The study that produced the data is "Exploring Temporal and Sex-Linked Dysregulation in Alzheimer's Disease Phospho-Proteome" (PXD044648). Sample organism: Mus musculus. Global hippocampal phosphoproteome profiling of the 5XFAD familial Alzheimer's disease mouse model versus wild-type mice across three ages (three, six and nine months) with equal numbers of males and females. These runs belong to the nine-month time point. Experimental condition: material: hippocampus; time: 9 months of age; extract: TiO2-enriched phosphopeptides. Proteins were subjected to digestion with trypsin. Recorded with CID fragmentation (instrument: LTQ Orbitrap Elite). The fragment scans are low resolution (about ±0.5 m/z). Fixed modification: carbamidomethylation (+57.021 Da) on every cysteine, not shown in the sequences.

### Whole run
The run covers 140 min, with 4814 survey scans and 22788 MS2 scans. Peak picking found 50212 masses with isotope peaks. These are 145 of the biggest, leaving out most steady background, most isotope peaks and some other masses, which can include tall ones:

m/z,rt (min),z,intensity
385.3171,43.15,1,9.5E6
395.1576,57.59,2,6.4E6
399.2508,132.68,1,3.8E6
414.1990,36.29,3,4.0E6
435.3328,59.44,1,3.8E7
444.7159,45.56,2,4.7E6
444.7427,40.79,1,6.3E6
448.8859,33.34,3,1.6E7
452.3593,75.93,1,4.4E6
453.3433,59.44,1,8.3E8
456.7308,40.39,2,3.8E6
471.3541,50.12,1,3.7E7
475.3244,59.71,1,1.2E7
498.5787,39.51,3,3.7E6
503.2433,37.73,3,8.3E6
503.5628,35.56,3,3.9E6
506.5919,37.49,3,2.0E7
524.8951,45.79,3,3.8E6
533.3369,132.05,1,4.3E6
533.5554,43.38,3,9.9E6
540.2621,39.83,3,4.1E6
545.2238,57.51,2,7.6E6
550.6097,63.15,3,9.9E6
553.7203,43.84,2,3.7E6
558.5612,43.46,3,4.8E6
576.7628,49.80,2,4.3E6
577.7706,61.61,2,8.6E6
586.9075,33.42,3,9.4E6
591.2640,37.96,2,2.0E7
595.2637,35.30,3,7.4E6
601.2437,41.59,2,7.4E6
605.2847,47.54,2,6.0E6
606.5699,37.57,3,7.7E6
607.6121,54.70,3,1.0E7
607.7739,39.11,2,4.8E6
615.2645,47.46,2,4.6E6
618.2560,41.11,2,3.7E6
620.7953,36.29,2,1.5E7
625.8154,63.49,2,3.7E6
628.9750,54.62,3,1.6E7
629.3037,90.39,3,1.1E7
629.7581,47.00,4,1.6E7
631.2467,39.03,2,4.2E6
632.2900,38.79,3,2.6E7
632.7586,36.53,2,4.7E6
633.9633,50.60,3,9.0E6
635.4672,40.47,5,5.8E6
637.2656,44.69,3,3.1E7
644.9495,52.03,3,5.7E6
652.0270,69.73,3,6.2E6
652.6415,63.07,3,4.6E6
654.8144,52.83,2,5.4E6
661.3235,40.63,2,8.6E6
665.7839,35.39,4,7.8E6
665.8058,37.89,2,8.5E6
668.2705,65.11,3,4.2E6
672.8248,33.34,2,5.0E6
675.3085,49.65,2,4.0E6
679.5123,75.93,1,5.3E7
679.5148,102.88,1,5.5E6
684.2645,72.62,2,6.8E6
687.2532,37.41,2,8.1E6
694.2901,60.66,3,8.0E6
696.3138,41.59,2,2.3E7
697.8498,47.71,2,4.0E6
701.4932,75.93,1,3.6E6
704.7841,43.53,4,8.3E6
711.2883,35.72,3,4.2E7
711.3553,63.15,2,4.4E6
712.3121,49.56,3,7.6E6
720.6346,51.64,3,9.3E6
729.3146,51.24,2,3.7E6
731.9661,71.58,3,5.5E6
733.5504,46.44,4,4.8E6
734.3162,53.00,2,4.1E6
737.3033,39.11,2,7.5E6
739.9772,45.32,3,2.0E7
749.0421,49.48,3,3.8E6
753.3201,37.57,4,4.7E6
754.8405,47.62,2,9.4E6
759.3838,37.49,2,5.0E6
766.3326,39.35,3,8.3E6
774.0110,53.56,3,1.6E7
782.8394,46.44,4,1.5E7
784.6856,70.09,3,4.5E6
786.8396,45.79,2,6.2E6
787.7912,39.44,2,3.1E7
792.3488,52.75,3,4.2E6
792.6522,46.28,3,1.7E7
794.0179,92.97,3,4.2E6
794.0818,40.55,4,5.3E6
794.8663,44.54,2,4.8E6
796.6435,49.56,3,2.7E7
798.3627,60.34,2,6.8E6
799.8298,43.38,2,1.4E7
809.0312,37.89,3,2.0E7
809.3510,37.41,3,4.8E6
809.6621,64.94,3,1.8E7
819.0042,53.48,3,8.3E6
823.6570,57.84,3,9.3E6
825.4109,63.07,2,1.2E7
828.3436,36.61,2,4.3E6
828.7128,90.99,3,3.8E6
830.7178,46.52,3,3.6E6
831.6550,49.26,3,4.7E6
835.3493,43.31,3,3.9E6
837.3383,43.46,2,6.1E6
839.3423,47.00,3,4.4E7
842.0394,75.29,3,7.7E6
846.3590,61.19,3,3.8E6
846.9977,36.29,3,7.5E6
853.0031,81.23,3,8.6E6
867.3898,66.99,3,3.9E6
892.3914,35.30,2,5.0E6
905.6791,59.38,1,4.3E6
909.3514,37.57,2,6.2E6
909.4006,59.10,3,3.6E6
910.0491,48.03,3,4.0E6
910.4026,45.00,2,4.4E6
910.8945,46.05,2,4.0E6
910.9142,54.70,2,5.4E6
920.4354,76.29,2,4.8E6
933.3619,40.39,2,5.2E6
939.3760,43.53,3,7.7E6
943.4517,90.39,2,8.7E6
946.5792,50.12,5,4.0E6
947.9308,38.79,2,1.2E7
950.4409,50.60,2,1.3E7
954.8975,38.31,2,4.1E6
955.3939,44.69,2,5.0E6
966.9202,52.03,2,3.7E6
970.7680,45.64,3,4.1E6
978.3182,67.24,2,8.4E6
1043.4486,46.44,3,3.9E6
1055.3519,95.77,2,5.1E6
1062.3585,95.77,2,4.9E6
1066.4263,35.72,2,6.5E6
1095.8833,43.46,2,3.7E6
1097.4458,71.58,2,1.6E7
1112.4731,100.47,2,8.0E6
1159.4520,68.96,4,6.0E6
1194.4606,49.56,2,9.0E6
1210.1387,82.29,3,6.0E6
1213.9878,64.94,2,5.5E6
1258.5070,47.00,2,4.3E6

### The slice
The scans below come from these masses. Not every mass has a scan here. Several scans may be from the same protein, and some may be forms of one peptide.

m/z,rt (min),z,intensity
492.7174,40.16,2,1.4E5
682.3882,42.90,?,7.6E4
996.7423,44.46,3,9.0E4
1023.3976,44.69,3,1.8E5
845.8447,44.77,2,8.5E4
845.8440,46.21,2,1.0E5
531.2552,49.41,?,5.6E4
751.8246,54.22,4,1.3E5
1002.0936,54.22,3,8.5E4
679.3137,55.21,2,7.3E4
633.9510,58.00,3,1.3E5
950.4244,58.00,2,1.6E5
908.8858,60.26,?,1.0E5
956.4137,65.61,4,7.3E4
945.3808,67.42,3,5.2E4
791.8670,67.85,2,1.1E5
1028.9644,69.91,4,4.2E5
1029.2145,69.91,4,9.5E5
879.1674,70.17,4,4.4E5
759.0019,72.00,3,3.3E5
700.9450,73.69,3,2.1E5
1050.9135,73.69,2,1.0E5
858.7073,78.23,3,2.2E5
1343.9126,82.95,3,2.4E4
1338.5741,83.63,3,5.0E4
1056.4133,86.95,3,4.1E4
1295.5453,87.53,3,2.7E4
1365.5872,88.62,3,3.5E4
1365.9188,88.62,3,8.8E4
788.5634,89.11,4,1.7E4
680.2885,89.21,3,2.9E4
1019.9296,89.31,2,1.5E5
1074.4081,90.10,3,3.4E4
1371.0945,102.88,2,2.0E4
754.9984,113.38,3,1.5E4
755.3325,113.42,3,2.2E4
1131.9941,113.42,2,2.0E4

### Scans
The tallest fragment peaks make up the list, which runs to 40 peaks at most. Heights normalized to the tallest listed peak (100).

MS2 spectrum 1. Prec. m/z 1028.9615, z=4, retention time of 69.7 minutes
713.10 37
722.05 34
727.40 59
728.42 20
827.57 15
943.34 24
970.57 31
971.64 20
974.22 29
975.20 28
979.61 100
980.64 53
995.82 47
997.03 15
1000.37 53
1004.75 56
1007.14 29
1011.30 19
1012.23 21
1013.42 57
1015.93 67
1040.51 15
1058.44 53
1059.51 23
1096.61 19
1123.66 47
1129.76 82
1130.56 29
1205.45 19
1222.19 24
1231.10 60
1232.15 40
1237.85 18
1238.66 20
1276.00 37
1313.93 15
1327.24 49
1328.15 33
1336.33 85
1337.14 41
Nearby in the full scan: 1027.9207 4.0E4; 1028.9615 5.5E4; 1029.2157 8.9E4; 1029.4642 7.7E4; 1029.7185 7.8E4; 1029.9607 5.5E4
Assignments: 727.40 [y6], 943.34 [y8], 1058.44 [y9], 1013.42 [y19++], 713.10 [b6], 1231.10 [b23++], 1336.33 [b25++], 1129.76 [b32+++], 1040.51 [y9-H2O], 995.82 [b19-H3PO4++], 1222.19 [b23-H2O++], 1004.75 [prec-H3PO4++++], 728.42 [y6 M+1], 1059.51 [y9 M+1]
Match: ESES[+79.9663]EAKLDGETASDSESRAETAPLPTSVDDTPEVLNR (prob. 20%); else ES[+79.9663]ESEAKLDGETASDSESRAETAPLPTSVDDTPEVLNR (prob. 20%); else ESESEAKLDGETAS[+79.9663]DSESRAETAPLPTSVDDTPEVLNR (prob. 15%); else ESESEAKLDGETASDS[+79.9663]ESRAETAPLPTSVDDTPEVLNR (prob. 15%)
Positional isomers that this scan does not fully resolve.

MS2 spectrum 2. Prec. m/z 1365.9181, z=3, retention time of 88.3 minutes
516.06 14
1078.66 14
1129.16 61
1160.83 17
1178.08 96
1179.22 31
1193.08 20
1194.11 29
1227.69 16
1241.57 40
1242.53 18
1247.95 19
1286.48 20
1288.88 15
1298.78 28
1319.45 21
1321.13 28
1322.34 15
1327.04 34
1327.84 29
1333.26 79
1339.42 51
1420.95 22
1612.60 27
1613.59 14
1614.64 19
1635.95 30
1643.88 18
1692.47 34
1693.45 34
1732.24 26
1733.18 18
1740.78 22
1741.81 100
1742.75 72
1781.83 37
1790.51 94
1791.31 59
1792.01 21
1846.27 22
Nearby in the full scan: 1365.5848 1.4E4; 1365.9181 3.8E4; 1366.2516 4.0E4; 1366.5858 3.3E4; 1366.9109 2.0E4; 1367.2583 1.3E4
Assignments: 1178.08 [y20++], 1298.78 [y22++], 1692.47 [y30++], 1741.81 [y31++], 1790.51 [y32++], 1194.11 [y32+++], 516.06 [b5], 1612.60 [b16], 1740.78 [b17], 1160.83 [b22++], 1193.08 [y21-H3PO4++], 1846.27 [y33-NH3++ or y33-H2O++], 1333.26 [prec-H3PO4+++], 1613.59 [b16 M+1]
Match: DSALEPVNGEVMDAALKPS[+79.9663]LTTEDEDSTS[+79.9663]EGLEEDLK selected as M+1 (prob. 15%); else DSALEPVN[+0.9840]GEVMDAALKPSLTTEDEDST[+79.9663]S[+79.9663]EGLEEDLK (prob. 10%); else DSALEPVNGEVMDAALKPSLTTEDEDS[+79.9663]TS[+79.9663]EGLEEDLK selected as M+1 (prob. 10%); else DSALEPVNGEVMDAALKPS[+79.9663]LTTEDEDS[+79.9663]TSEGLEEDLK selected as M+1 (prob. 10%)

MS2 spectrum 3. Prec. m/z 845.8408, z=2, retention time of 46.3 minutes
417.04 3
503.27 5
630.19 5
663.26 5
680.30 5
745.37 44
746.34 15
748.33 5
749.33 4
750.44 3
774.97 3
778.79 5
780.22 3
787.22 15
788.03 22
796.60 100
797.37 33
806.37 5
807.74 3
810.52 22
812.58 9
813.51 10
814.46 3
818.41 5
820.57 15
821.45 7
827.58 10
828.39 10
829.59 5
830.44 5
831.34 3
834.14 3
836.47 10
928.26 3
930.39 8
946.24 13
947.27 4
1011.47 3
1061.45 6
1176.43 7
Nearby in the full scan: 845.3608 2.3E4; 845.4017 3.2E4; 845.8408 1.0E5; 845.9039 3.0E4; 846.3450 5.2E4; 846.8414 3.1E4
Assignments: 745.37 [y7], 930.39 [y9], 1061.45 [y10], 1176.43 [y11], 946.24 [b8], 417.04 [b4-H3PO4], 663.26 [b6-H3PO4], 928.26 [b8-H2O], 796.60 [prec-H3PO4++], 746.34 [y7 M+1], 947.27 [b8 M+1]
Match: SM[+15.9949]S[+79.9663]LDMGQPSQANTK (prob. 50%); else S[+79.9663]M[+15.9949]SLDMGQPSQANTK (prob. 40%)
Positional isomers that this scan does not fully resolve.

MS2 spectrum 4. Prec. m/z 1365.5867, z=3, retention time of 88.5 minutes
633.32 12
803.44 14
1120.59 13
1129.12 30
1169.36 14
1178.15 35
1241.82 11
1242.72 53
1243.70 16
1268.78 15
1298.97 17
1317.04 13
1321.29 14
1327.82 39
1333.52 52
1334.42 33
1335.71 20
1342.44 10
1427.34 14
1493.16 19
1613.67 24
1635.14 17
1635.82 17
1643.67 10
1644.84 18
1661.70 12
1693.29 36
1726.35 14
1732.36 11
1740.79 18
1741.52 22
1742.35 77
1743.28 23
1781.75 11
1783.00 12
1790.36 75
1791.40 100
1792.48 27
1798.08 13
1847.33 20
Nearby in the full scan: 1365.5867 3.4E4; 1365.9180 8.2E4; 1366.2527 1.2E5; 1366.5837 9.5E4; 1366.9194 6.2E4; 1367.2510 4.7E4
Assignments: 633.32 [y5], 803.44 [y7], 1120.59 [y10], 1178.15 [y20++], 1298.97 [y22++], 1427.34 [y25++], 1635.14 [y29++], 1790.36 [y32++], 1740.79 [b17], 1741.52 [y32-H3PO4++ or y31++], 1781.75 [y32-NH3++ or y32-H2O++]
Match: DSALEPVNGEVMDAALKPS[+79.9663]LTTEDEDS[+79.9663]TSEGLEEDLK (prob. 15%); else DSALEPVNGEVMDAALKPSLTTEDEDS[+79.9663]TS[+79.9663]EGLEEDLK (prob. 10%); else DSALEPVNGEVMDAALKPSLTTEDEDS[+79.9663]T[+79.9663]SEGLEEDLK (prob. 10%); else DSALEPVNGEVMDAALKPS[+79.9663]LTT[+79.9663]EDEDSTSEGLEEDLK (prob. 10%)
Positional isomers that this scan does not fully resolve.

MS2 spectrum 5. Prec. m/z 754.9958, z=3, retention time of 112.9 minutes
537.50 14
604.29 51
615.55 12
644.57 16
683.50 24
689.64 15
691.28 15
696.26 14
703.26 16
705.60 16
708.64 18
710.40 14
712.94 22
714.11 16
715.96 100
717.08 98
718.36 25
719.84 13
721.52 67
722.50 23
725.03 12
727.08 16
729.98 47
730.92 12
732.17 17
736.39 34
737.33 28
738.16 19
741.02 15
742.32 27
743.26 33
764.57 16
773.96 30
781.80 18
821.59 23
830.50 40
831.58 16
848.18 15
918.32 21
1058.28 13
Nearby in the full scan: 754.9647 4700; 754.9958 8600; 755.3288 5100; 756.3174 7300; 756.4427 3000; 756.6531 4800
Assignments: 604.29 [y6], 830.50 [y8], 537.50 [y10++], 644.57 [y12++], 848.18 [b7], 773.96 [b13++], 725.03 [b13-H3PO4++], 831.58 [y8 M+1]
Match: SSS[+79.9663]S[+79.9663]PELQTLQDILGDLGDK (prob. 25%); else SS[+79.9663]SS[+79.9663]PELQTLQDILGDLGDK (prob. 25%); else S[+79.9663]SSS[+79.9663]PELQTLQDILGDLGDK (prob. 20%); else SS[+79.9663]S[+79.9663]SPELQTLQDILGDLGDK (prob. 5%)
Positional isomers that this scan does not fully resolve.

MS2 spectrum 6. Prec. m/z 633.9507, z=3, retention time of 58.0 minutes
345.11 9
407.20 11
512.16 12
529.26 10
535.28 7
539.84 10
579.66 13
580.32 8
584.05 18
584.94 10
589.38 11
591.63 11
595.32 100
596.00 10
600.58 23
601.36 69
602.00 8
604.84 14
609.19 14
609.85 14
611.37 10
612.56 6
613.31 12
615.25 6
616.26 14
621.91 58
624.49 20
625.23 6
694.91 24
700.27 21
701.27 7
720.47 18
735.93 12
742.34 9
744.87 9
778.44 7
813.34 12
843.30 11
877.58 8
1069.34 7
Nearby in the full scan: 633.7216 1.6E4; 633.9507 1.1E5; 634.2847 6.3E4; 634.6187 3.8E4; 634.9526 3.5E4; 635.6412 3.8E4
Assignments: 345.11 [y3], 512.16 [y4], 613.31 [y5], 742.34 [y6], 843.30 [y7], 700.27 [b6], 813.34 [b7], 407.20 [b7++], 529.26 [b9++], 579.66 [b10++], 694.91 [b12++], 877.58 [b15++], 1069.34 [y9-H2O], 535.28 [y9-H2O++], 601.36 [prec-H3PO4+++], 701.27 [b6 M+1]
Match: HQSYLALDETETS[+79.9663]PTK (prob. 98%)

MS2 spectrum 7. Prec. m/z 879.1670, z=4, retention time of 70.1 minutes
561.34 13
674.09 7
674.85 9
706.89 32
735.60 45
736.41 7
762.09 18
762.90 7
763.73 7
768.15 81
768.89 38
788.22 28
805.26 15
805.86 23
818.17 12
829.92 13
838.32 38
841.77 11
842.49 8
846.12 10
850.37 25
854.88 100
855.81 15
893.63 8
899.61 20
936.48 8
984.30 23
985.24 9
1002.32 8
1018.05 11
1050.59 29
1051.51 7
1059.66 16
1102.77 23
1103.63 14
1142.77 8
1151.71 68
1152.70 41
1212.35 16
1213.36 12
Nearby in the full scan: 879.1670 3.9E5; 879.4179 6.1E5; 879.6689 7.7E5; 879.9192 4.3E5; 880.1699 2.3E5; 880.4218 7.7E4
Assignments: no ion series assigned
Match: unassigned

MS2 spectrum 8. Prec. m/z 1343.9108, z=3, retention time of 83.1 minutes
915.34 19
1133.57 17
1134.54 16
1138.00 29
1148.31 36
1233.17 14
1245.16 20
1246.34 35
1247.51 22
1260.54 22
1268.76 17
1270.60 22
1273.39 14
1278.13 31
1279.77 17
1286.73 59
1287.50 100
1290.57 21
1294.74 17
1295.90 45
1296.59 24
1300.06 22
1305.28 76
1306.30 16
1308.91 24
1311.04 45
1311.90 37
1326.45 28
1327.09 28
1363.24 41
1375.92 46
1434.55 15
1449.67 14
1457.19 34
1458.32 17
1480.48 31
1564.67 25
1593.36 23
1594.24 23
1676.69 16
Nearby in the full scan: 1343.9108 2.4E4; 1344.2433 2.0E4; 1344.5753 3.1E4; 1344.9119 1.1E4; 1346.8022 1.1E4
Assignments: 1133.57 [y10], 1434.55 [y13], 1286.73 [y24++], 1564.67 [y29++], 1326.45 [b12-NH3], 1311.04 [prec-H3PO4+++]
Match: KSM[+15.9949]S[+79.9663]EDAGPQESNPSADDFTSESTSDVLNTSLETVTR selected as M+1 (prob. 15%); else KS[+79.9663]M[+15.9949]SEDAGPQESNPSADDFTSESTSDVLNTSLETVTR selected as M+1 (prob. 15%); else KSM[+15.9949]SEDAGPQES[+79.9663]NPSADDFTSESTSDVLNTSLETVTR selected as M+1 (prob. 5%); else KSM[+15.9949]SEDAGPQESNPSADDFTS[+79.9663]ESTSDVLNTSLETVTR selected as M+1 (prob. 5%)
Positional isomers that this scan does not fully resolve.

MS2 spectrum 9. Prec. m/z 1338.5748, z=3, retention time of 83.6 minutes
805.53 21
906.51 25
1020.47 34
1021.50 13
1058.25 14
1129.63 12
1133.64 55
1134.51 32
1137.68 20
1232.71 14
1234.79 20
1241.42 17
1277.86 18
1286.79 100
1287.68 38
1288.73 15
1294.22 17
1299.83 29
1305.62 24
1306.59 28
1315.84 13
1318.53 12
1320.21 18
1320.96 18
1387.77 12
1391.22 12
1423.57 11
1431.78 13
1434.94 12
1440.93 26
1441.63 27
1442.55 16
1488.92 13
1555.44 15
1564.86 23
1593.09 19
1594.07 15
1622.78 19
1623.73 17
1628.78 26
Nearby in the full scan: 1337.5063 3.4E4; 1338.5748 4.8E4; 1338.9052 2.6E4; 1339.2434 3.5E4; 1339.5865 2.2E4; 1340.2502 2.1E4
Assignments: 805.53 [y7], 906.51 [y8], 1020.47 [y9], 1133.64 [y10], 1232.71 [y11], 1434.94 [y13], 1622.78 [y15], 1286.79 [y24++], 1593.09 [y30++], 1441.63 [b13], 1391.22 [b26++], 1440.93 [b27++], 1423.57 [b13-H2O], 1431.78 [b27-H2O++], 1305.62 [prec-H3PO4+++], 1021.50 [y9 M+1], 1134.51 [y10 M+1], 1442.55 [b13 M+1], 1623.73 [y15 M+1]
Match: KSMS[+79.9663]EDAGPQESNPSADDFTSESTSDVLNTSLETVTR selected as M+1 (prob. 25%); else KS[+79.9663]MSEDAGPQESNPSADDFTSESTSDVLNTSLETVTR selected as M+1 (prob. 25%); else KSMS[+79.9663]EDAGPQESN[+0.9840]PSADDFTSESTSDVLNTSLETVTR (prob. 25%); else KSMSEDAGPQES[+79.9663]NPSADDFTSESTSDVLNTSLETVTR selected as M+1 (prob. 5%)

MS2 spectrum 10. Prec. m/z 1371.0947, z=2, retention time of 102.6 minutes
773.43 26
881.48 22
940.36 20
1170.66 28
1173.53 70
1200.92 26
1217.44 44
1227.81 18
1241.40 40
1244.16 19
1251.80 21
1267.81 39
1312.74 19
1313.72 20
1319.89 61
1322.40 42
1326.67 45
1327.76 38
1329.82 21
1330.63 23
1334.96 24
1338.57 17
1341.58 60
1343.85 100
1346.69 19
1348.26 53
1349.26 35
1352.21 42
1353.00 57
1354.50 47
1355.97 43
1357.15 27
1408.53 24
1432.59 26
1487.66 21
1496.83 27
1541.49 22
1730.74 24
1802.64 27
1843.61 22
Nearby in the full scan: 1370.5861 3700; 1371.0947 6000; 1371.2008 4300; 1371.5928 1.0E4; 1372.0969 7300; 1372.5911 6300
Assignments: 773.43 [y7], 940.36 [y8], 1541.49 [y13], 1843.61 [y16], 1408.53 [y12-H2O], 881.48 [b8-NH3], 1322.40 [prec-H3PO4++]
Match: NEDLAELLNGMDEELDS[+79.9663]PEELGTK (prob. 60%)

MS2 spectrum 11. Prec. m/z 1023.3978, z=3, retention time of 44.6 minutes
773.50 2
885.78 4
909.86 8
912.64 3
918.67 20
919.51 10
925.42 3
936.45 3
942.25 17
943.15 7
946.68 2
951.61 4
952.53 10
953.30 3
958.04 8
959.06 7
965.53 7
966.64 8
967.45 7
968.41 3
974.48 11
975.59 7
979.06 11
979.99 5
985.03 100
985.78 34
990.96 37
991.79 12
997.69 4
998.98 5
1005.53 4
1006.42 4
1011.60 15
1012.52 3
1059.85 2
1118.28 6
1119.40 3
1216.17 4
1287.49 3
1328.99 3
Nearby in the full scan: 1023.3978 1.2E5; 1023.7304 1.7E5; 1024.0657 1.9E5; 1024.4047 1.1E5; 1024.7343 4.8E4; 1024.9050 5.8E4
Assignments: 1118.28 [y10], 773.50 [y14++], 942.25 [y25+++], 1011.60 [b9], 974.48 [y26-H2O+++], 918.67 [b16++ or y24+++], 990.96 [prec-H3PO4+++], 1012.52 [b9 M+1]
Match: EDAPPEDKESES[+79.9663]EAKLDGETASDS[+79.9663]ESR (prob. 15%); else EDAPPEDKESES[+79.9663]EAKLDGETASDSES[+79.9663]R (prob. 15%); else EDAPPEDKESES[+79.9663]EAKLDGETAS[+79.9663]DSESR (prob. 10%); else EDAPPEDKES[+79.9663]ESEAKLDGETASDS[+79.9663]ESR (prob. 10%)
Positional isomers that this scan does not fully resolve.

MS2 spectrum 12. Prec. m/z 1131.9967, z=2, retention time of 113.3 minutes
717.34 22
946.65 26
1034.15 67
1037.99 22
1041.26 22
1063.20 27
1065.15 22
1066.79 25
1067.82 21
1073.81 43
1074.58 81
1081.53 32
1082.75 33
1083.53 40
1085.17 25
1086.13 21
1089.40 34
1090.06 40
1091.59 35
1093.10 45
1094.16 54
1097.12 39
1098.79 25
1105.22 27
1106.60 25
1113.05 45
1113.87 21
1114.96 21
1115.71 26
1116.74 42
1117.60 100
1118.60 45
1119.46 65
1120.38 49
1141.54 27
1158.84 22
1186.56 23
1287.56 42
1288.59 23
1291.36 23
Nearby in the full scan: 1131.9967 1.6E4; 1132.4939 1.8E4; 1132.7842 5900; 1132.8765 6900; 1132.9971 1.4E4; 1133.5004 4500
Assignments: 717.34 [y7], 1073.81 [y10], 1186.56 [y11], 1287.56 [y12], 1082.75 [prec-H3PO4++], 1288.59 [y12 M+1]
Match: S[+79.9663]SSS[+79.9663]PELQTLQDILGDLGDK (prob. 30%); else S[+79.9663]SS[+79.9663]SPELQTLQDILGDLGDK (prob. 10%); else S[+79.9663]S[+79.9663]SSPELQTLQDILGDLGDK (prob. 5%); else SSS[+79.9663]S[+79.9663]PELQTLQDILGDLGDK (prob. 5%)
Positional isomers that this scan does not fully resolve.

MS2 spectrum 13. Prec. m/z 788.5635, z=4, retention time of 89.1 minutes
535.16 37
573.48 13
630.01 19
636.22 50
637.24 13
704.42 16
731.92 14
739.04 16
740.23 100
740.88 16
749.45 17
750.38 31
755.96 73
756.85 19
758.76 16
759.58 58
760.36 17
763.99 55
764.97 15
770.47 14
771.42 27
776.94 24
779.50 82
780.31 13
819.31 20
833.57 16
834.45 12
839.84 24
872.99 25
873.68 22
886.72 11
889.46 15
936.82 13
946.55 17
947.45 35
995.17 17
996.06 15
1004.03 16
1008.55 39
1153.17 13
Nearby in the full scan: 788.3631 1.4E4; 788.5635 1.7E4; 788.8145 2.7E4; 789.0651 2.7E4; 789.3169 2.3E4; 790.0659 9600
Assignments: 535.16 [y5], 636.22 [y6], 749.45 [y7], 740.88 [y14++], 947.45 [y17++], 1004.03 [y18++], 1153.17 [b21-H3PO4++], 763.99 [prec-H3PO4++++], 637.24 [y6 M+1]
Match: MNVPETMNEVLDMS[+79.9663]DDEGEDAITGDTDK (prob. 80%); else MNVPET[+79.9663]MNEVLDMSDDEGEDAITGDTDK (prob. 10%)
Positional isomers that this scan does not fully resolve.

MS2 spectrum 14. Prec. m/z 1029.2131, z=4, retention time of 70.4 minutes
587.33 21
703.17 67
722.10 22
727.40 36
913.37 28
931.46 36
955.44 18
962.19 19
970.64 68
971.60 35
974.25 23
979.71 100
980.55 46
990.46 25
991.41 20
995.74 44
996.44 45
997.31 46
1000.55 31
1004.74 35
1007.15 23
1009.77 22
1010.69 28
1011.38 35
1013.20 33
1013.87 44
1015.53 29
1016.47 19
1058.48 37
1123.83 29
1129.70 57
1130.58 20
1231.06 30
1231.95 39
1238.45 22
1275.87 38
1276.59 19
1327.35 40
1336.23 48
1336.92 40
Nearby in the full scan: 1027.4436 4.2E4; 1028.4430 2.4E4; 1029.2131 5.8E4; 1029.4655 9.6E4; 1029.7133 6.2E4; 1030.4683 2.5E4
Assignments: 727.40 [y6], 1058.48 [y9], 1013.20 [y19++], 1276.59 [b12], 1336.23 [b25++], 1129.70 [b32+++], 1275.87 [b36+++], 722.10 [y13++ or y20-H2O+++], 1004.74 [prec-H3PO4++++]
Match: ESESEAKLDGETAS[+79.9663]DSESRAETAPLPTSVDDTPEVLNR selected as M+1 (prob. 20%); else ESESEAKLDGETASDS[+79.9663]ESRAETAPLPTSVDDTPEVLNR selected as M+1 (prob. 10%); else ESES[+79.9663]EAKLDGETASDSESRAETAPLPTSVDDTPEVLNR selected as M+1 (prob. 5%); else ESESEAKLDGETASDSES[+79.9663]RAETAPLPTSVDDTPEVLNR selected as M+1 (prob. 5%)
Positional isomers that this scan does not fully resolve.

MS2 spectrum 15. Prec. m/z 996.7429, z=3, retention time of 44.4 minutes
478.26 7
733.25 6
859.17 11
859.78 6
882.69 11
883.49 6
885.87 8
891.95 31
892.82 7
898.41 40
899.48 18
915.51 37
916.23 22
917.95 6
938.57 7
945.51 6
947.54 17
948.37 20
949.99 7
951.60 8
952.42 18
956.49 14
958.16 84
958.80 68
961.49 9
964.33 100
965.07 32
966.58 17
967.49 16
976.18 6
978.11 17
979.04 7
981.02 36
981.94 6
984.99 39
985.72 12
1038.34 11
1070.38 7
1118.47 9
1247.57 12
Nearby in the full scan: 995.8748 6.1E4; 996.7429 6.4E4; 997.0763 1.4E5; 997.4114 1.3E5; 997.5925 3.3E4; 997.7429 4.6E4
Assignments: 478.26 [y4], 1118.47 [y10], 891.95 [y24+++], 915.51 [y25+++], 733.25 [y7-H3PO4], 964.33 [prec-H3PO4+++]
Match: EDAPPEDKESESEAKLDGETAS[+79.9663]DSESR (prob. 15%); else EDAPPEDKES[+79.9663]ESEAKLDGETASDSESR (prob. 10%); else EDAPPEDKESES[+79.9663]EAKLDGETASDSESR (prob. 10%); else EDAPPEDKESESEAKLDGET[+79.9663]ASDSESR (prob. 5%)
Positional isomers that this scan does not fully resolve.

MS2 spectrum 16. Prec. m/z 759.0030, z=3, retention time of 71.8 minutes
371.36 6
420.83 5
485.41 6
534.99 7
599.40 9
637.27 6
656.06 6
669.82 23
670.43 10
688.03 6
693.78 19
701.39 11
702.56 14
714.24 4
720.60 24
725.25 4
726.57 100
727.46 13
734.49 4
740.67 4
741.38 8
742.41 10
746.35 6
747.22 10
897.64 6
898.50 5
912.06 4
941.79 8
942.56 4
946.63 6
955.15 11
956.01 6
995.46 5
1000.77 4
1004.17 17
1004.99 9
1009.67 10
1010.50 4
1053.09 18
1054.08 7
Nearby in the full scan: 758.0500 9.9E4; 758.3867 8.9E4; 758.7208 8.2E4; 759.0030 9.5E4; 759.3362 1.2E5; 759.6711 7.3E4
Assignments: 741.38 [y6], 371.36 [y6++], 420.83 [y7++], 485.41 [y8++], 534.99 [y9++], 599.40 [y10++], 656.06 [y11++], 720.60 [y12++], 912.06 [y15++], 995.46 [y16++], 1053.09 [y17++], 702.56 [y17+++], 946.63 [y16-H3PO4++], 1004.17 [y17-H3PO4++], 726.57 [prec-H3PO4+++]
Match: AVDS[+79.9663]SS[+79.9663]EEIEVEVPVVDRR (prob. 45%); else AVDS[+79.9663]S[+79.9663]SEEIEVEVPVVDRR (prob. 35%); else AVDSS[+79.9663]S[+79.9663]EEIEVEVPVVDRR (prob. 15%)
Positional isomers that this scan does not fully resolve.

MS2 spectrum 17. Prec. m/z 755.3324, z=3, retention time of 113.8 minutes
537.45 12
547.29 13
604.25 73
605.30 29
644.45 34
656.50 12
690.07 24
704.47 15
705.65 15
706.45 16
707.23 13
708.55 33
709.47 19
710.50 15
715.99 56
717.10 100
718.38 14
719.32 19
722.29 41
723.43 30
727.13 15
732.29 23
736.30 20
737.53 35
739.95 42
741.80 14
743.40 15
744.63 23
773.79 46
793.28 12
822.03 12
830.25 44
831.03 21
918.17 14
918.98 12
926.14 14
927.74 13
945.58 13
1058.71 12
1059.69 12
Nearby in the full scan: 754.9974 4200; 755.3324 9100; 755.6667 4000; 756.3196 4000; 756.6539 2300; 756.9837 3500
Assignments: 604.25 [y6], 537.45 [y10++], 644.45 [y12++], 708.55 [y13++], 773.79 [b13++], 1058.71 [b19++], 717.10 [y7 or b12++], 830.25 [y8 or b14++], 722.29 [prec-H3PO4+++], 605.30 [y6 M+1]
Match: S[+79.9663]SSS[+79.9663]PELQTLQDILGDLGDK selected as M+1 (prob. 25%); else SSS[+79.9663]S[+79.9663]PELQTLQDILGDLGDK selected as M+1 (prob. 20%); else SS[+79.9663]SS[+79.9663]PELQTLQDILGDLGDK selected as M+1 (prob. 20%); else S[+79.9663]SS[+79.9663]SPELQTLQDILGDLGDK selected as M+1 (prob. 5%)
Positional isomers that this scan does not fully resolve.

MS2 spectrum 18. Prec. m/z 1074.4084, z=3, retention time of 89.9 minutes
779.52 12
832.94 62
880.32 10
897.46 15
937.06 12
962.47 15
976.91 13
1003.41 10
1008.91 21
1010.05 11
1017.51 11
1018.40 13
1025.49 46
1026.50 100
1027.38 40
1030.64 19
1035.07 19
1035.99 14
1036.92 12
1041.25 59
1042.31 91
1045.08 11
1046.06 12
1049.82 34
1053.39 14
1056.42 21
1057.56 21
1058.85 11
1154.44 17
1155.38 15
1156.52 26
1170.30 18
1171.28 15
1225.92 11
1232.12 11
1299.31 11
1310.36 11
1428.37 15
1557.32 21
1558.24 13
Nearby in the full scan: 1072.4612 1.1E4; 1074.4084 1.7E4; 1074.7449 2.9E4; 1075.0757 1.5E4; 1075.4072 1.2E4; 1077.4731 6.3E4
Assignments: 1041.25 [y9], 1154.44 [y10], 1310.36 [y12], 832.94 [y15++], 897.46 [y16++], 1026.50 [y18++], 1156.52 [y20++], 1170.30 [b9], 1299.31 [b10], 1428.37 [b11], 1557.32 [b12], 1025.49 [b17-H2O++], 1155.38 [y10 M+1], 1171.28 [b9 M+1], 1558.24 [b12 M+1]
Match: TS[+79.9663]ESS[+79.9663]EEFLEEEPEQGVIDFEDESGDK (prob. 25%); else TSES[+79.9663]S[+79.9663]EEFLEEEPEQGVIDFEDESGDK (prob. 25%); else TS[+79.9663]ES[+79.9663]SEEFLEEEPEQGVIDFEDESGDK (prob. 25%)
Positional isomers that this scan does not fully resolve.

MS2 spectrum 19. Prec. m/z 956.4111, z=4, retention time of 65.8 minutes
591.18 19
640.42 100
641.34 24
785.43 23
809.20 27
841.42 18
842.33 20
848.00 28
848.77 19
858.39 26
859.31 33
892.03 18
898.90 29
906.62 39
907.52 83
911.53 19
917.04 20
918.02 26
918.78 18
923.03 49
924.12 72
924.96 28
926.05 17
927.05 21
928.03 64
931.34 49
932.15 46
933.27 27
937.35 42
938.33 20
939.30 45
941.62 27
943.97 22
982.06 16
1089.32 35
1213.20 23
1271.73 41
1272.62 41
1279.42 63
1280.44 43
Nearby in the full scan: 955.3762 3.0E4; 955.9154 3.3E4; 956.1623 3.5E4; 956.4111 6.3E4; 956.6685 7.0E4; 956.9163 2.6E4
Assignments: 1279.42 [y11], 640.42 [y11++], 841.42 [b18++], 898.90 [b19++], 1271.73 [b26++], 858.39 [y8-H3PO4], 907.52 [y17-H3PO4++], 1213.20 [b25-H2O++], 931.34 [prec-H3PO4++++], 1280.44 [y11 M+1]
Match: IVEGQGQGADAGPSADEVNNNTCSAVPPEGLMDS[+79.9663]PEK selected as M+2 (prob. 15%); else IVEGQGQGADAGPSADEVNN[+0.9840]NTCSAVPPEGLMDS[+79.9663]PEK selected as M+1 (prob. 15%); else IVEGQGQGADAGPSADEVN[+0.9840]NNTCSAVPPEGLMDS[+79.9663]PEK selected as M+1 (prob. 10%); else IVEGQGQGADAGPSADEVNNN[+0.9840]TCSAVPPEGLMDS[+79.9663]PEK selected as M+1 (prob. 10%)
The 1 Da shift has two readings: isotope or deamidation.

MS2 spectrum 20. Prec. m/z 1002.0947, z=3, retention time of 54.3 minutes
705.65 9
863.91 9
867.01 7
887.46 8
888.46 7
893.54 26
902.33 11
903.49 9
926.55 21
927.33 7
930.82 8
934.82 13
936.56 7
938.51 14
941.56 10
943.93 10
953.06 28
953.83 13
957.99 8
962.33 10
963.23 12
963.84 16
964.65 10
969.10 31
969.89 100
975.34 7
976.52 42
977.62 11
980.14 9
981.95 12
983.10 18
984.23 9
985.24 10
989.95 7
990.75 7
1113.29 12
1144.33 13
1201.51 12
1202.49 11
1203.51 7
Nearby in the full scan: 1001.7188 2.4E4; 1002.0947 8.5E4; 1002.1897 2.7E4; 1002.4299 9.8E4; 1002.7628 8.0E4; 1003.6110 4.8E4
Assignments: 1144.33 [y11], 1201.51 [y12], 705.65 [y14++], 1113.29 [b10], 902.33 [b16++], 969.89 [prec-H3PO4+++], 1202.49 [y12 M+1]
Match: LDVSHSDTEES[+79.9663]VTDHAGPPSSELQGSDK (prob. 35%); else LDVS[+79.9663]HSDTEESVTDHAGPPSSELQGSDK (prob. 15%); else LDVSHS[+79.9663]DTEESVTDHAGPPSSELQGSDK (prob. 15%); else LDVSHSDTEESVT[+79.9663]DHAGPPSSELQGSDK (prob. 10%)
Positional isomers that this scan does not fully resolve.

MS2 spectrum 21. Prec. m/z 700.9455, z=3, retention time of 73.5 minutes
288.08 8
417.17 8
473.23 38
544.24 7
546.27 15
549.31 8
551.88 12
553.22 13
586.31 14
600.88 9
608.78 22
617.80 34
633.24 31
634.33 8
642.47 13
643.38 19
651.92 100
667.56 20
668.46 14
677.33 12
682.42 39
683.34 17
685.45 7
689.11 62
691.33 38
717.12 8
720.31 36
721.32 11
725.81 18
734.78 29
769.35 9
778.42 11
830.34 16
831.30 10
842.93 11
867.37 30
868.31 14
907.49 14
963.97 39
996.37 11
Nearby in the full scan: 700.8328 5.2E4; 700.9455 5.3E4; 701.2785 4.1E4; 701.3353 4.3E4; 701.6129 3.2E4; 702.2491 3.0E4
Assignments: 288.08 [y2], 417.17 [y3], 546.27 [y4], 633.24 [y5], 720.31 [y6], 867.37 [y7], 996.37 [y8], 549.31 [y9++], 553.22 [b9++], 617.80 [b10++], 691.33 [b11++], 734.78 [b12++], 778.42 [b13++], 842.93 [b14++], 907.49 [b15++], 963.97 [b16++], 544.24 [b9-H2O++], 608.78 [b10-H2O++], 725.81 [b12-H2O++], 769.35 [b13-H2O++], 642.47 [y10++ or b11-H3PO4++], 682.42 [b11-H2O++ or y16+++], 634.33 [y5 M+1], 721.32 [y6 M+1], 868.31 [y7 M+1]
Match: GHS[+79.9663]PEDDWTEFSSEEIR (prob. 95%)

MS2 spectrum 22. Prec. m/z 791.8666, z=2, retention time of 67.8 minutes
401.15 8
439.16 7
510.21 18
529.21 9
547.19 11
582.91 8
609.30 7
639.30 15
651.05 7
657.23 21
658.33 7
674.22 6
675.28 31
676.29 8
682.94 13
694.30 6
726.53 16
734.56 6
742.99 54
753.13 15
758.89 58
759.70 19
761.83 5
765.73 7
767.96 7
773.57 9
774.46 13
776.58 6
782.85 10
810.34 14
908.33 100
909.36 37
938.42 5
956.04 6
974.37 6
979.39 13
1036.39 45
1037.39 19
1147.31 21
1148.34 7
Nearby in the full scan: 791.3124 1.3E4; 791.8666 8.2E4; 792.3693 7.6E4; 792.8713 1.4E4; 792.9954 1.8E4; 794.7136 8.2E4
Assignments: 609.30 [y5], 908.33 [y8], 979.39 [y9], 1036.39 [y10], 582.91 [y11++], 639.30 [y12++], 682.94 [y13++], 547.19 [b5], 675.28 [b7], 974.37 [b10], 810.34 [y8-H3PO4], 938.42 [y10-H3PO4], 401.15 [b4-H2O], 529.21 [b5-H2O], 657.23 [b7-H2O], 742.99 [prec-H3PO4++], 782.85 [prec-H2O++], 676.29 [b7 M+1], 909.36 [y8 M+1], 1037.39 [y10 M+1]
Match: AFSIQGAPSDS[+79.9663]GPLR (prob. 95%)

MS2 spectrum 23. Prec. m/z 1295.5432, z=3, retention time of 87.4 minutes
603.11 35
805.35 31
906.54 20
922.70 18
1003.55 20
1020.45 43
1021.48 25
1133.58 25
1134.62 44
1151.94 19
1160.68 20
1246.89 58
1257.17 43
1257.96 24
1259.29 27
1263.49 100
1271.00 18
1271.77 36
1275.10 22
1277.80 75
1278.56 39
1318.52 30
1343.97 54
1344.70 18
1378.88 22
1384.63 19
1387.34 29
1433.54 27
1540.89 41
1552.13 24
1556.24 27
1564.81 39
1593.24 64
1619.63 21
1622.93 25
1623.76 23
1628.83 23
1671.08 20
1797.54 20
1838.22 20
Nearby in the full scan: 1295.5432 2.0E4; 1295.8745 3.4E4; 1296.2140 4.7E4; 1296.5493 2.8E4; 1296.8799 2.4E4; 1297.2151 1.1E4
Assignments: 805.35 [y7], 906.54 [y8], 1020.45 [y9], 1133.58 [y10], 1622.93 [y15], 1343.97 [y25++], 1387.34 [y26++], 1433.54 [b27++], 1540.89 [b29++], 1003.55 [y9-NH3], 603.11 [b6-H3PO4], 1277.80 [b25-H3PO4++ or y24-H2O++], 1619.63 [y31-NH3++ or y31-H2O++], 1021.48 [y9 M+1], 1623.76 [y15 M+1]
Match: S[+79.9663]MSEDAGPQESNPSADDFTSESTSDVLNTSLETVTR (prob. 20%); else SMS[+79.9663]EDAGPQESNPSADDFTSESTSDVLNTSLETVTR (prob. 15%); else SMSEDAGPQES[+79.9663]NPSADDFTSESTSDVLNTSLETVTR (prob. 15%); else SMSEDAGPQESNPS[+79.9663]ADDFTSESTSDVLNTSLETVTR (prob. 5%)
Positional isomers that this scan does not fully resolve.

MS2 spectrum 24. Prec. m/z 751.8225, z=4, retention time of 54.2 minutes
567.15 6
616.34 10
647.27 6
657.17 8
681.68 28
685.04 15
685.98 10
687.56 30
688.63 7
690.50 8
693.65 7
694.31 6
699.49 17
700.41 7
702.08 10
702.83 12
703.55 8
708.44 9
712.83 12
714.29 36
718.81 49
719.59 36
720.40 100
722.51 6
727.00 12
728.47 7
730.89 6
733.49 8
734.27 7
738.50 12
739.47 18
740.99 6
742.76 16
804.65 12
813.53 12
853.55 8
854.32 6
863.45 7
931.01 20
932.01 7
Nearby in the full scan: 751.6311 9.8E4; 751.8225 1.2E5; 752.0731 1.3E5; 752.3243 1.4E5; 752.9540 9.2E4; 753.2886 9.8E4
Assignments: 647.27 [y6], 863.45 [y8], 813.53 [y16++], 690.50 [b12++], 931.01 [b17++], 853.55 [b16-H3PO4++ or b25-H3PO4+++]
Match: LDVS[+79.9663]HSDTEESVTDHAGPPSSELQGSDK (prob. 25%); else LDVSHS[+79.9663]DTEESVTDHAGPPSSELQGSDK (prob. 25%); else LDVSHSDTEES[+79.9663]VTDHAGPPSSELQGSDK (prob. 20%); else LDVSHSDT[+79.9663]EESVTDHAGPPSSELQGSDK (prob. 10%)
Positional isomers that this scan does not fully resolve.

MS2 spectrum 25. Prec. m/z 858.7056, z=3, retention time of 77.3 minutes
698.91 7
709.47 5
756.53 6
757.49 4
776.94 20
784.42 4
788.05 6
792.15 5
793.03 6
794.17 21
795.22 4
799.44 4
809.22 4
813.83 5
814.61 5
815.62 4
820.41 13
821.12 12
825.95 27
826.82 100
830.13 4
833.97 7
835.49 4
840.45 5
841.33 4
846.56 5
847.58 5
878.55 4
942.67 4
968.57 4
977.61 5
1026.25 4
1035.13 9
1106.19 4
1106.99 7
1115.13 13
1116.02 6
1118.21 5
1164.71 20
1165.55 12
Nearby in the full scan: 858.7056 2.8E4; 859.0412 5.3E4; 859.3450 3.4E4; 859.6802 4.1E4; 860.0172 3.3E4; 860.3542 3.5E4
Assignments: 977.61 [y17++], 1035.13 [y18++], 1115.13 [y19++], 1164.71 [y20++], 776.94 [y20+++]
Match: VFVCDQLES[+79.9663]PTGFCLDSAPSHK (prob. 40%); else VFVCDQLESPTGFCLDSAPS[+79.9663]HK (prob. 25%); else VFVCDQLESPTGFCLDS[+79.9663]APSHK (prob. 25%)
Positional isomers that this scan does not fully resolve.

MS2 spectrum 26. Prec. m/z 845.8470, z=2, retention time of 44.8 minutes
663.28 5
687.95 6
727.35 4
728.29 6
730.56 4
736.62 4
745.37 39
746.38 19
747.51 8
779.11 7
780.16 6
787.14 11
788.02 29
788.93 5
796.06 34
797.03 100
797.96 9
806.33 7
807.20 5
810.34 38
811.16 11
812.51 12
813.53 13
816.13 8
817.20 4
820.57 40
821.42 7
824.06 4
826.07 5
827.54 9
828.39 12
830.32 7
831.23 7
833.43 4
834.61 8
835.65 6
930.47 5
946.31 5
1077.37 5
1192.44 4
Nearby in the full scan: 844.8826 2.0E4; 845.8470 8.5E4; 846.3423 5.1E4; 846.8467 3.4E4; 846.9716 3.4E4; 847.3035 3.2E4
Assignments: 745.37 [y7], 930.47 [y9], 1077.37 [y10], 1192.44 [y11], 946.31 [b8], 727.35 [y7-H2O], 663.28 [b6-H3PO4], 797.03 [prec-H3PO4++], 746.38 [y7 M+1]
Match: SMS[+79.9663]LDM[+15.9949]GQPSQANTK (prob. 65%); else S[+79.9663]MSLDM[+15.9949]GQPSQANTK (prob. 25%)
Positional isomers that this scan does not fully resolve.

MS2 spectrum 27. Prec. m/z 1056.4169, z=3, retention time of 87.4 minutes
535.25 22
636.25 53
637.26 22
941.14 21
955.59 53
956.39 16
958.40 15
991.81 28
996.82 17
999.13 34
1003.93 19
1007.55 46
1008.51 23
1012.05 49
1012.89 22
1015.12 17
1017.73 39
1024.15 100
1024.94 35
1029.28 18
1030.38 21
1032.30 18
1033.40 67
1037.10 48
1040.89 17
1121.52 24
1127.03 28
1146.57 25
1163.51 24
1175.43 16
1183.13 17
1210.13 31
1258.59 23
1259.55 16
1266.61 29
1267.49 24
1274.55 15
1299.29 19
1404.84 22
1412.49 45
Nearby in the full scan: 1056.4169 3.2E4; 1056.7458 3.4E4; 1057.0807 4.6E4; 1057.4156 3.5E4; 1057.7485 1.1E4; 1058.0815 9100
Assignments: 535.25 [y5], 636.25 [y6], 1121.52 [y11], 955.59 [y17++], 1012.05 [y18++], 1183.13 [y21++], 1299.29 [y23++], 1412.49 [y25++], 1258.59 [b11], 1210.13 [b21++], 1266.61 [b22++], 1015.12 [b17-H2O++], 1404.84 [b26-H3PO4++], 637.26 [y6 M+1], 1259.55 [b11 M+1]
Match: MNVPETMNEVLDM[+15.9949]S[+79.9663]DDEGEDAITGDTDK (prob. 75%); else MNVPETM[+15.9949]NEVLDMS[+79.9663]DDEGEDAITGDTDK (prob. 10%); else M[+15.9949]NVPETMNEVLDMS[+79.9663]DDEGEDAITGDTDK (prob. 5%)
Positional isomers that this scan does not fully resolve.

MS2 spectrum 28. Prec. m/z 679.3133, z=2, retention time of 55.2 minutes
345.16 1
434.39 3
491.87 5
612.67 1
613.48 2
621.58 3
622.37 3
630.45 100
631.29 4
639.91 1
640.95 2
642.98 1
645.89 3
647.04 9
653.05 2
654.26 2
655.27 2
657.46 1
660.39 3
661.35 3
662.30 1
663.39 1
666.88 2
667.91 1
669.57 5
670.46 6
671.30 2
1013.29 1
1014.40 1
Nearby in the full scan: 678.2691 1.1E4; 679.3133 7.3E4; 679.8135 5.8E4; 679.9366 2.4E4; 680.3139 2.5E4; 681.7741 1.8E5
Assignments: 669.57 [b6-H3PO4], 630.45 [prec-H3PO4++], 670.46 [prec-H2O++]
Match: SRES[+79.9663]LNMDVVK (prob. 50%); else S[+79.9663]RESLNMDVVK (prob. 40%)
Positional isomers that this scan does not fully resolve.

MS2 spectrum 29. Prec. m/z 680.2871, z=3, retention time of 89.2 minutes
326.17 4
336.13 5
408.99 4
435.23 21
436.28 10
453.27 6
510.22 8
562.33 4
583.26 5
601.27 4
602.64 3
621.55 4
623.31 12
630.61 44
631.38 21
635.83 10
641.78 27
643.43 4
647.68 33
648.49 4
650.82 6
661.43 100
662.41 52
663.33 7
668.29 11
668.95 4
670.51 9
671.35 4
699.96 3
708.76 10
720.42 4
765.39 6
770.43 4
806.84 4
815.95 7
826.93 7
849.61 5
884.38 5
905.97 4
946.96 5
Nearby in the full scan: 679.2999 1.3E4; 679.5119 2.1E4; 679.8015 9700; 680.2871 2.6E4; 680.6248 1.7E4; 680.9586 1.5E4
Assignments: 510.22 [y4], 623.31 [y5], 770.43 [y6], 884.38 [y7], 826.93 [y13++], 905.97 [y15++], 601.27 [b6], 708.76 [b12++], 765.39 [b13++], 815.95 [b14++], 583.26 [b6-H2O], 647.68 [prec-H3PO4+++]
Match: EVSADVS[+79.9663]EEENFLTDFK (prob. 90%); else EVS[+79.9663]ADVSEEENFLTDFK (prob. 10%)
Positional isomers that this scan does not fully resolve.

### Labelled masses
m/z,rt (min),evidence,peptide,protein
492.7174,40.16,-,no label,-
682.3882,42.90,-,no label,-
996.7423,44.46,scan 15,EDAPPEDKESESEAKLDGETAS[+79.9663]DSESR (only a guess),"Cds2, if the peptide is right"
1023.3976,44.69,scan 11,EDAPPEDKESES[+79.9663]EAKLDGETASDS[+79.9663]ESR (only a guess),"Cds2, if the peptide is right"
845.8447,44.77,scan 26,SMS[+79.9663]LDM[+15.9949]GQPSQANTK (site uncertain),Nf1
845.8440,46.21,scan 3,SM[+15.9949]S[+79.9663]LDMGQPSQANTK (site uncertain),Nf1
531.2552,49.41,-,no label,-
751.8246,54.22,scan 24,LDVS[+79.9663]HSDTEESVTDHAGPPSSELQGSDK (only a guess),"Ank3, if the peptide is right"
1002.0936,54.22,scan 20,LDVSHSDTEES[+79.9663]VTDHAGPPSSELQGSDK (site uncertain),Ank3
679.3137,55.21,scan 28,SRES[+79.9663]LNMDVVK (site uncertain),Klc1
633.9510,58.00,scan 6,HQSYLALDETETS[+79.9663]PTK,Ank3
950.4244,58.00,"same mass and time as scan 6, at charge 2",HQSYLALDETETS[+79.9663]PTK,Ank3
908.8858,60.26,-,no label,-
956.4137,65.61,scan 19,IVEGQGQGADAGPSADEVNNNTCSAVPPEGLMDS[+79.9663]PEK selected as M+2 (only a guess),"Kif1a, if the peptide is right"
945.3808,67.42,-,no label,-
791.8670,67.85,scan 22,AFSIQGAPSDS[+79.9663]GPLR,Amph
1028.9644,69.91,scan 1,ESES[+79.9663]EAKLDGETASDSESRAETAPLPTSVDDTPEVLNR (only a guess),"Cds2, if the peptide is right"
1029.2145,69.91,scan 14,ESESEAKLDGETAS[+79.9663]DSESRAETAPLPTSVDDTPEVLNR selected as M+1 (only a guess),"Cds2, if the peptide is right"
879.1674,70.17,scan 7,no label,-
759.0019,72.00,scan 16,AVDS[+79.9663]SS[+79.9663]EEIEVEVPVVDRR (site uncertain),Fam169a
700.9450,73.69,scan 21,GHS[+79.9663]PEDDWTEFSSEEIR,Ank3
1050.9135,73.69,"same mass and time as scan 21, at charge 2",GHS[+79.9663]PEDDWTEFSSEEIR,Ank3
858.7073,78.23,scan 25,VFVCDQLES[+79.9663]PTGFCLDSAPSHK (site uncertain),Clmn
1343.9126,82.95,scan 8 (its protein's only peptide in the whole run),KSM[+15.9949]S[+79.9663]EDAGPQESNPSADDFTSESTSDVLNTSLETVTR selected as M+1 (only a guess),"Avl9, if the peptide is right (rests on one peptide)"
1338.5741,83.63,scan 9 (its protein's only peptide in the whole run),KSMS[+79.9663]EDAGPQESNPSADDFTSESTSDVLNTSLETVTR selected as M+1 (modification uncertain),Avl9 (rests on one peptide)
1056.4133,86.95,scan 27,MNVPETMNEVLDM[+15.9949]S[+79.9663]DDEGEDAITGDTDK (site uncertain),a variant or close relative of Ank3
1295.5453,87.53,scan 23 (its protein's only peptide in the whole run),S[+79.9663]MSEDAGPQESNPSADDFTSESTSDVLNTSLETVTR (only a guess),"Avl9, if the peptide is right (rests on one peptide)"
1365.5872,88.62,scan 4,DSALEPVNGEVMDAALKPS[+79.9663]LTTEDEDS[+79.9663]TSEGLEEDLK (only a guess),"Fam169a, if the peptide is right"
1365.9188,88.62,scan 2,DSALEPVNGEVMDAALKPS[+79.9663]LTTEDEDSTS[+79.9663]EGLEEDLK selected as M+1 (only a guess),"Fam169a, if the peptide is right"
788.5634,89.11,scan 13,MNVPETMNEVLDMS[+79.9663]DDEGEDAITGDTDK (site uncertain),a variant or close relative of Ank3
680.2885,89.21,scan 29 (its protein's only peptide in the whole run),EVSADVS[+79.9663]EEENFLTDFK (site uncertain),Ptprz1 (rests on one peptide)
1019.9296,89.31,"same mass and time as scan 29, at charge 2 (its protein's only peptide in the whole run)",EVSADVS[+79.9663]EEENFLTDFK (site uncertain),Ptprz1 (rests on one peptide)
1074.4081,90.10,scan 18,TS[+79.9663]ESS[+79.9663]EEFLEEEPEQGVIDFEDESGDK (only a guess),"Fam169a, if the peptide is right"
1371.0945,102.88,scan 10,NEDLAELLNGMDEELDS[+79.9663]PEELGTK (uncertain),"Ank3, if the peptide is right"
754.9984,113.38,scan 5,SSS[+79.9663]S[+79.9663]PELQTLQDILGDLGDK (only a guess),"Tsc2, if the peptide is right"
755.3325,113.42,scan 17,S[+79.9663]SSS[+79.9663]PELQTLQDILGDLGDK selected as M+1 (only a guess),"Tsc2, if the peptide is right"
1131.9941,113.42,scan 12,S[+79.9663]SSS[+79.9663]PELQTLQDILGDLGDK (only a guess),"Tsc2, if the peptide is right"

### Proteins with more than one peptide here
- Scans 6, 13, 20, 21 and 27: 4 peptides of 480-kDa ankyrinG (Ank3, W6PPR4) or of its close relatives. Scans 10 and 24 may belong here too.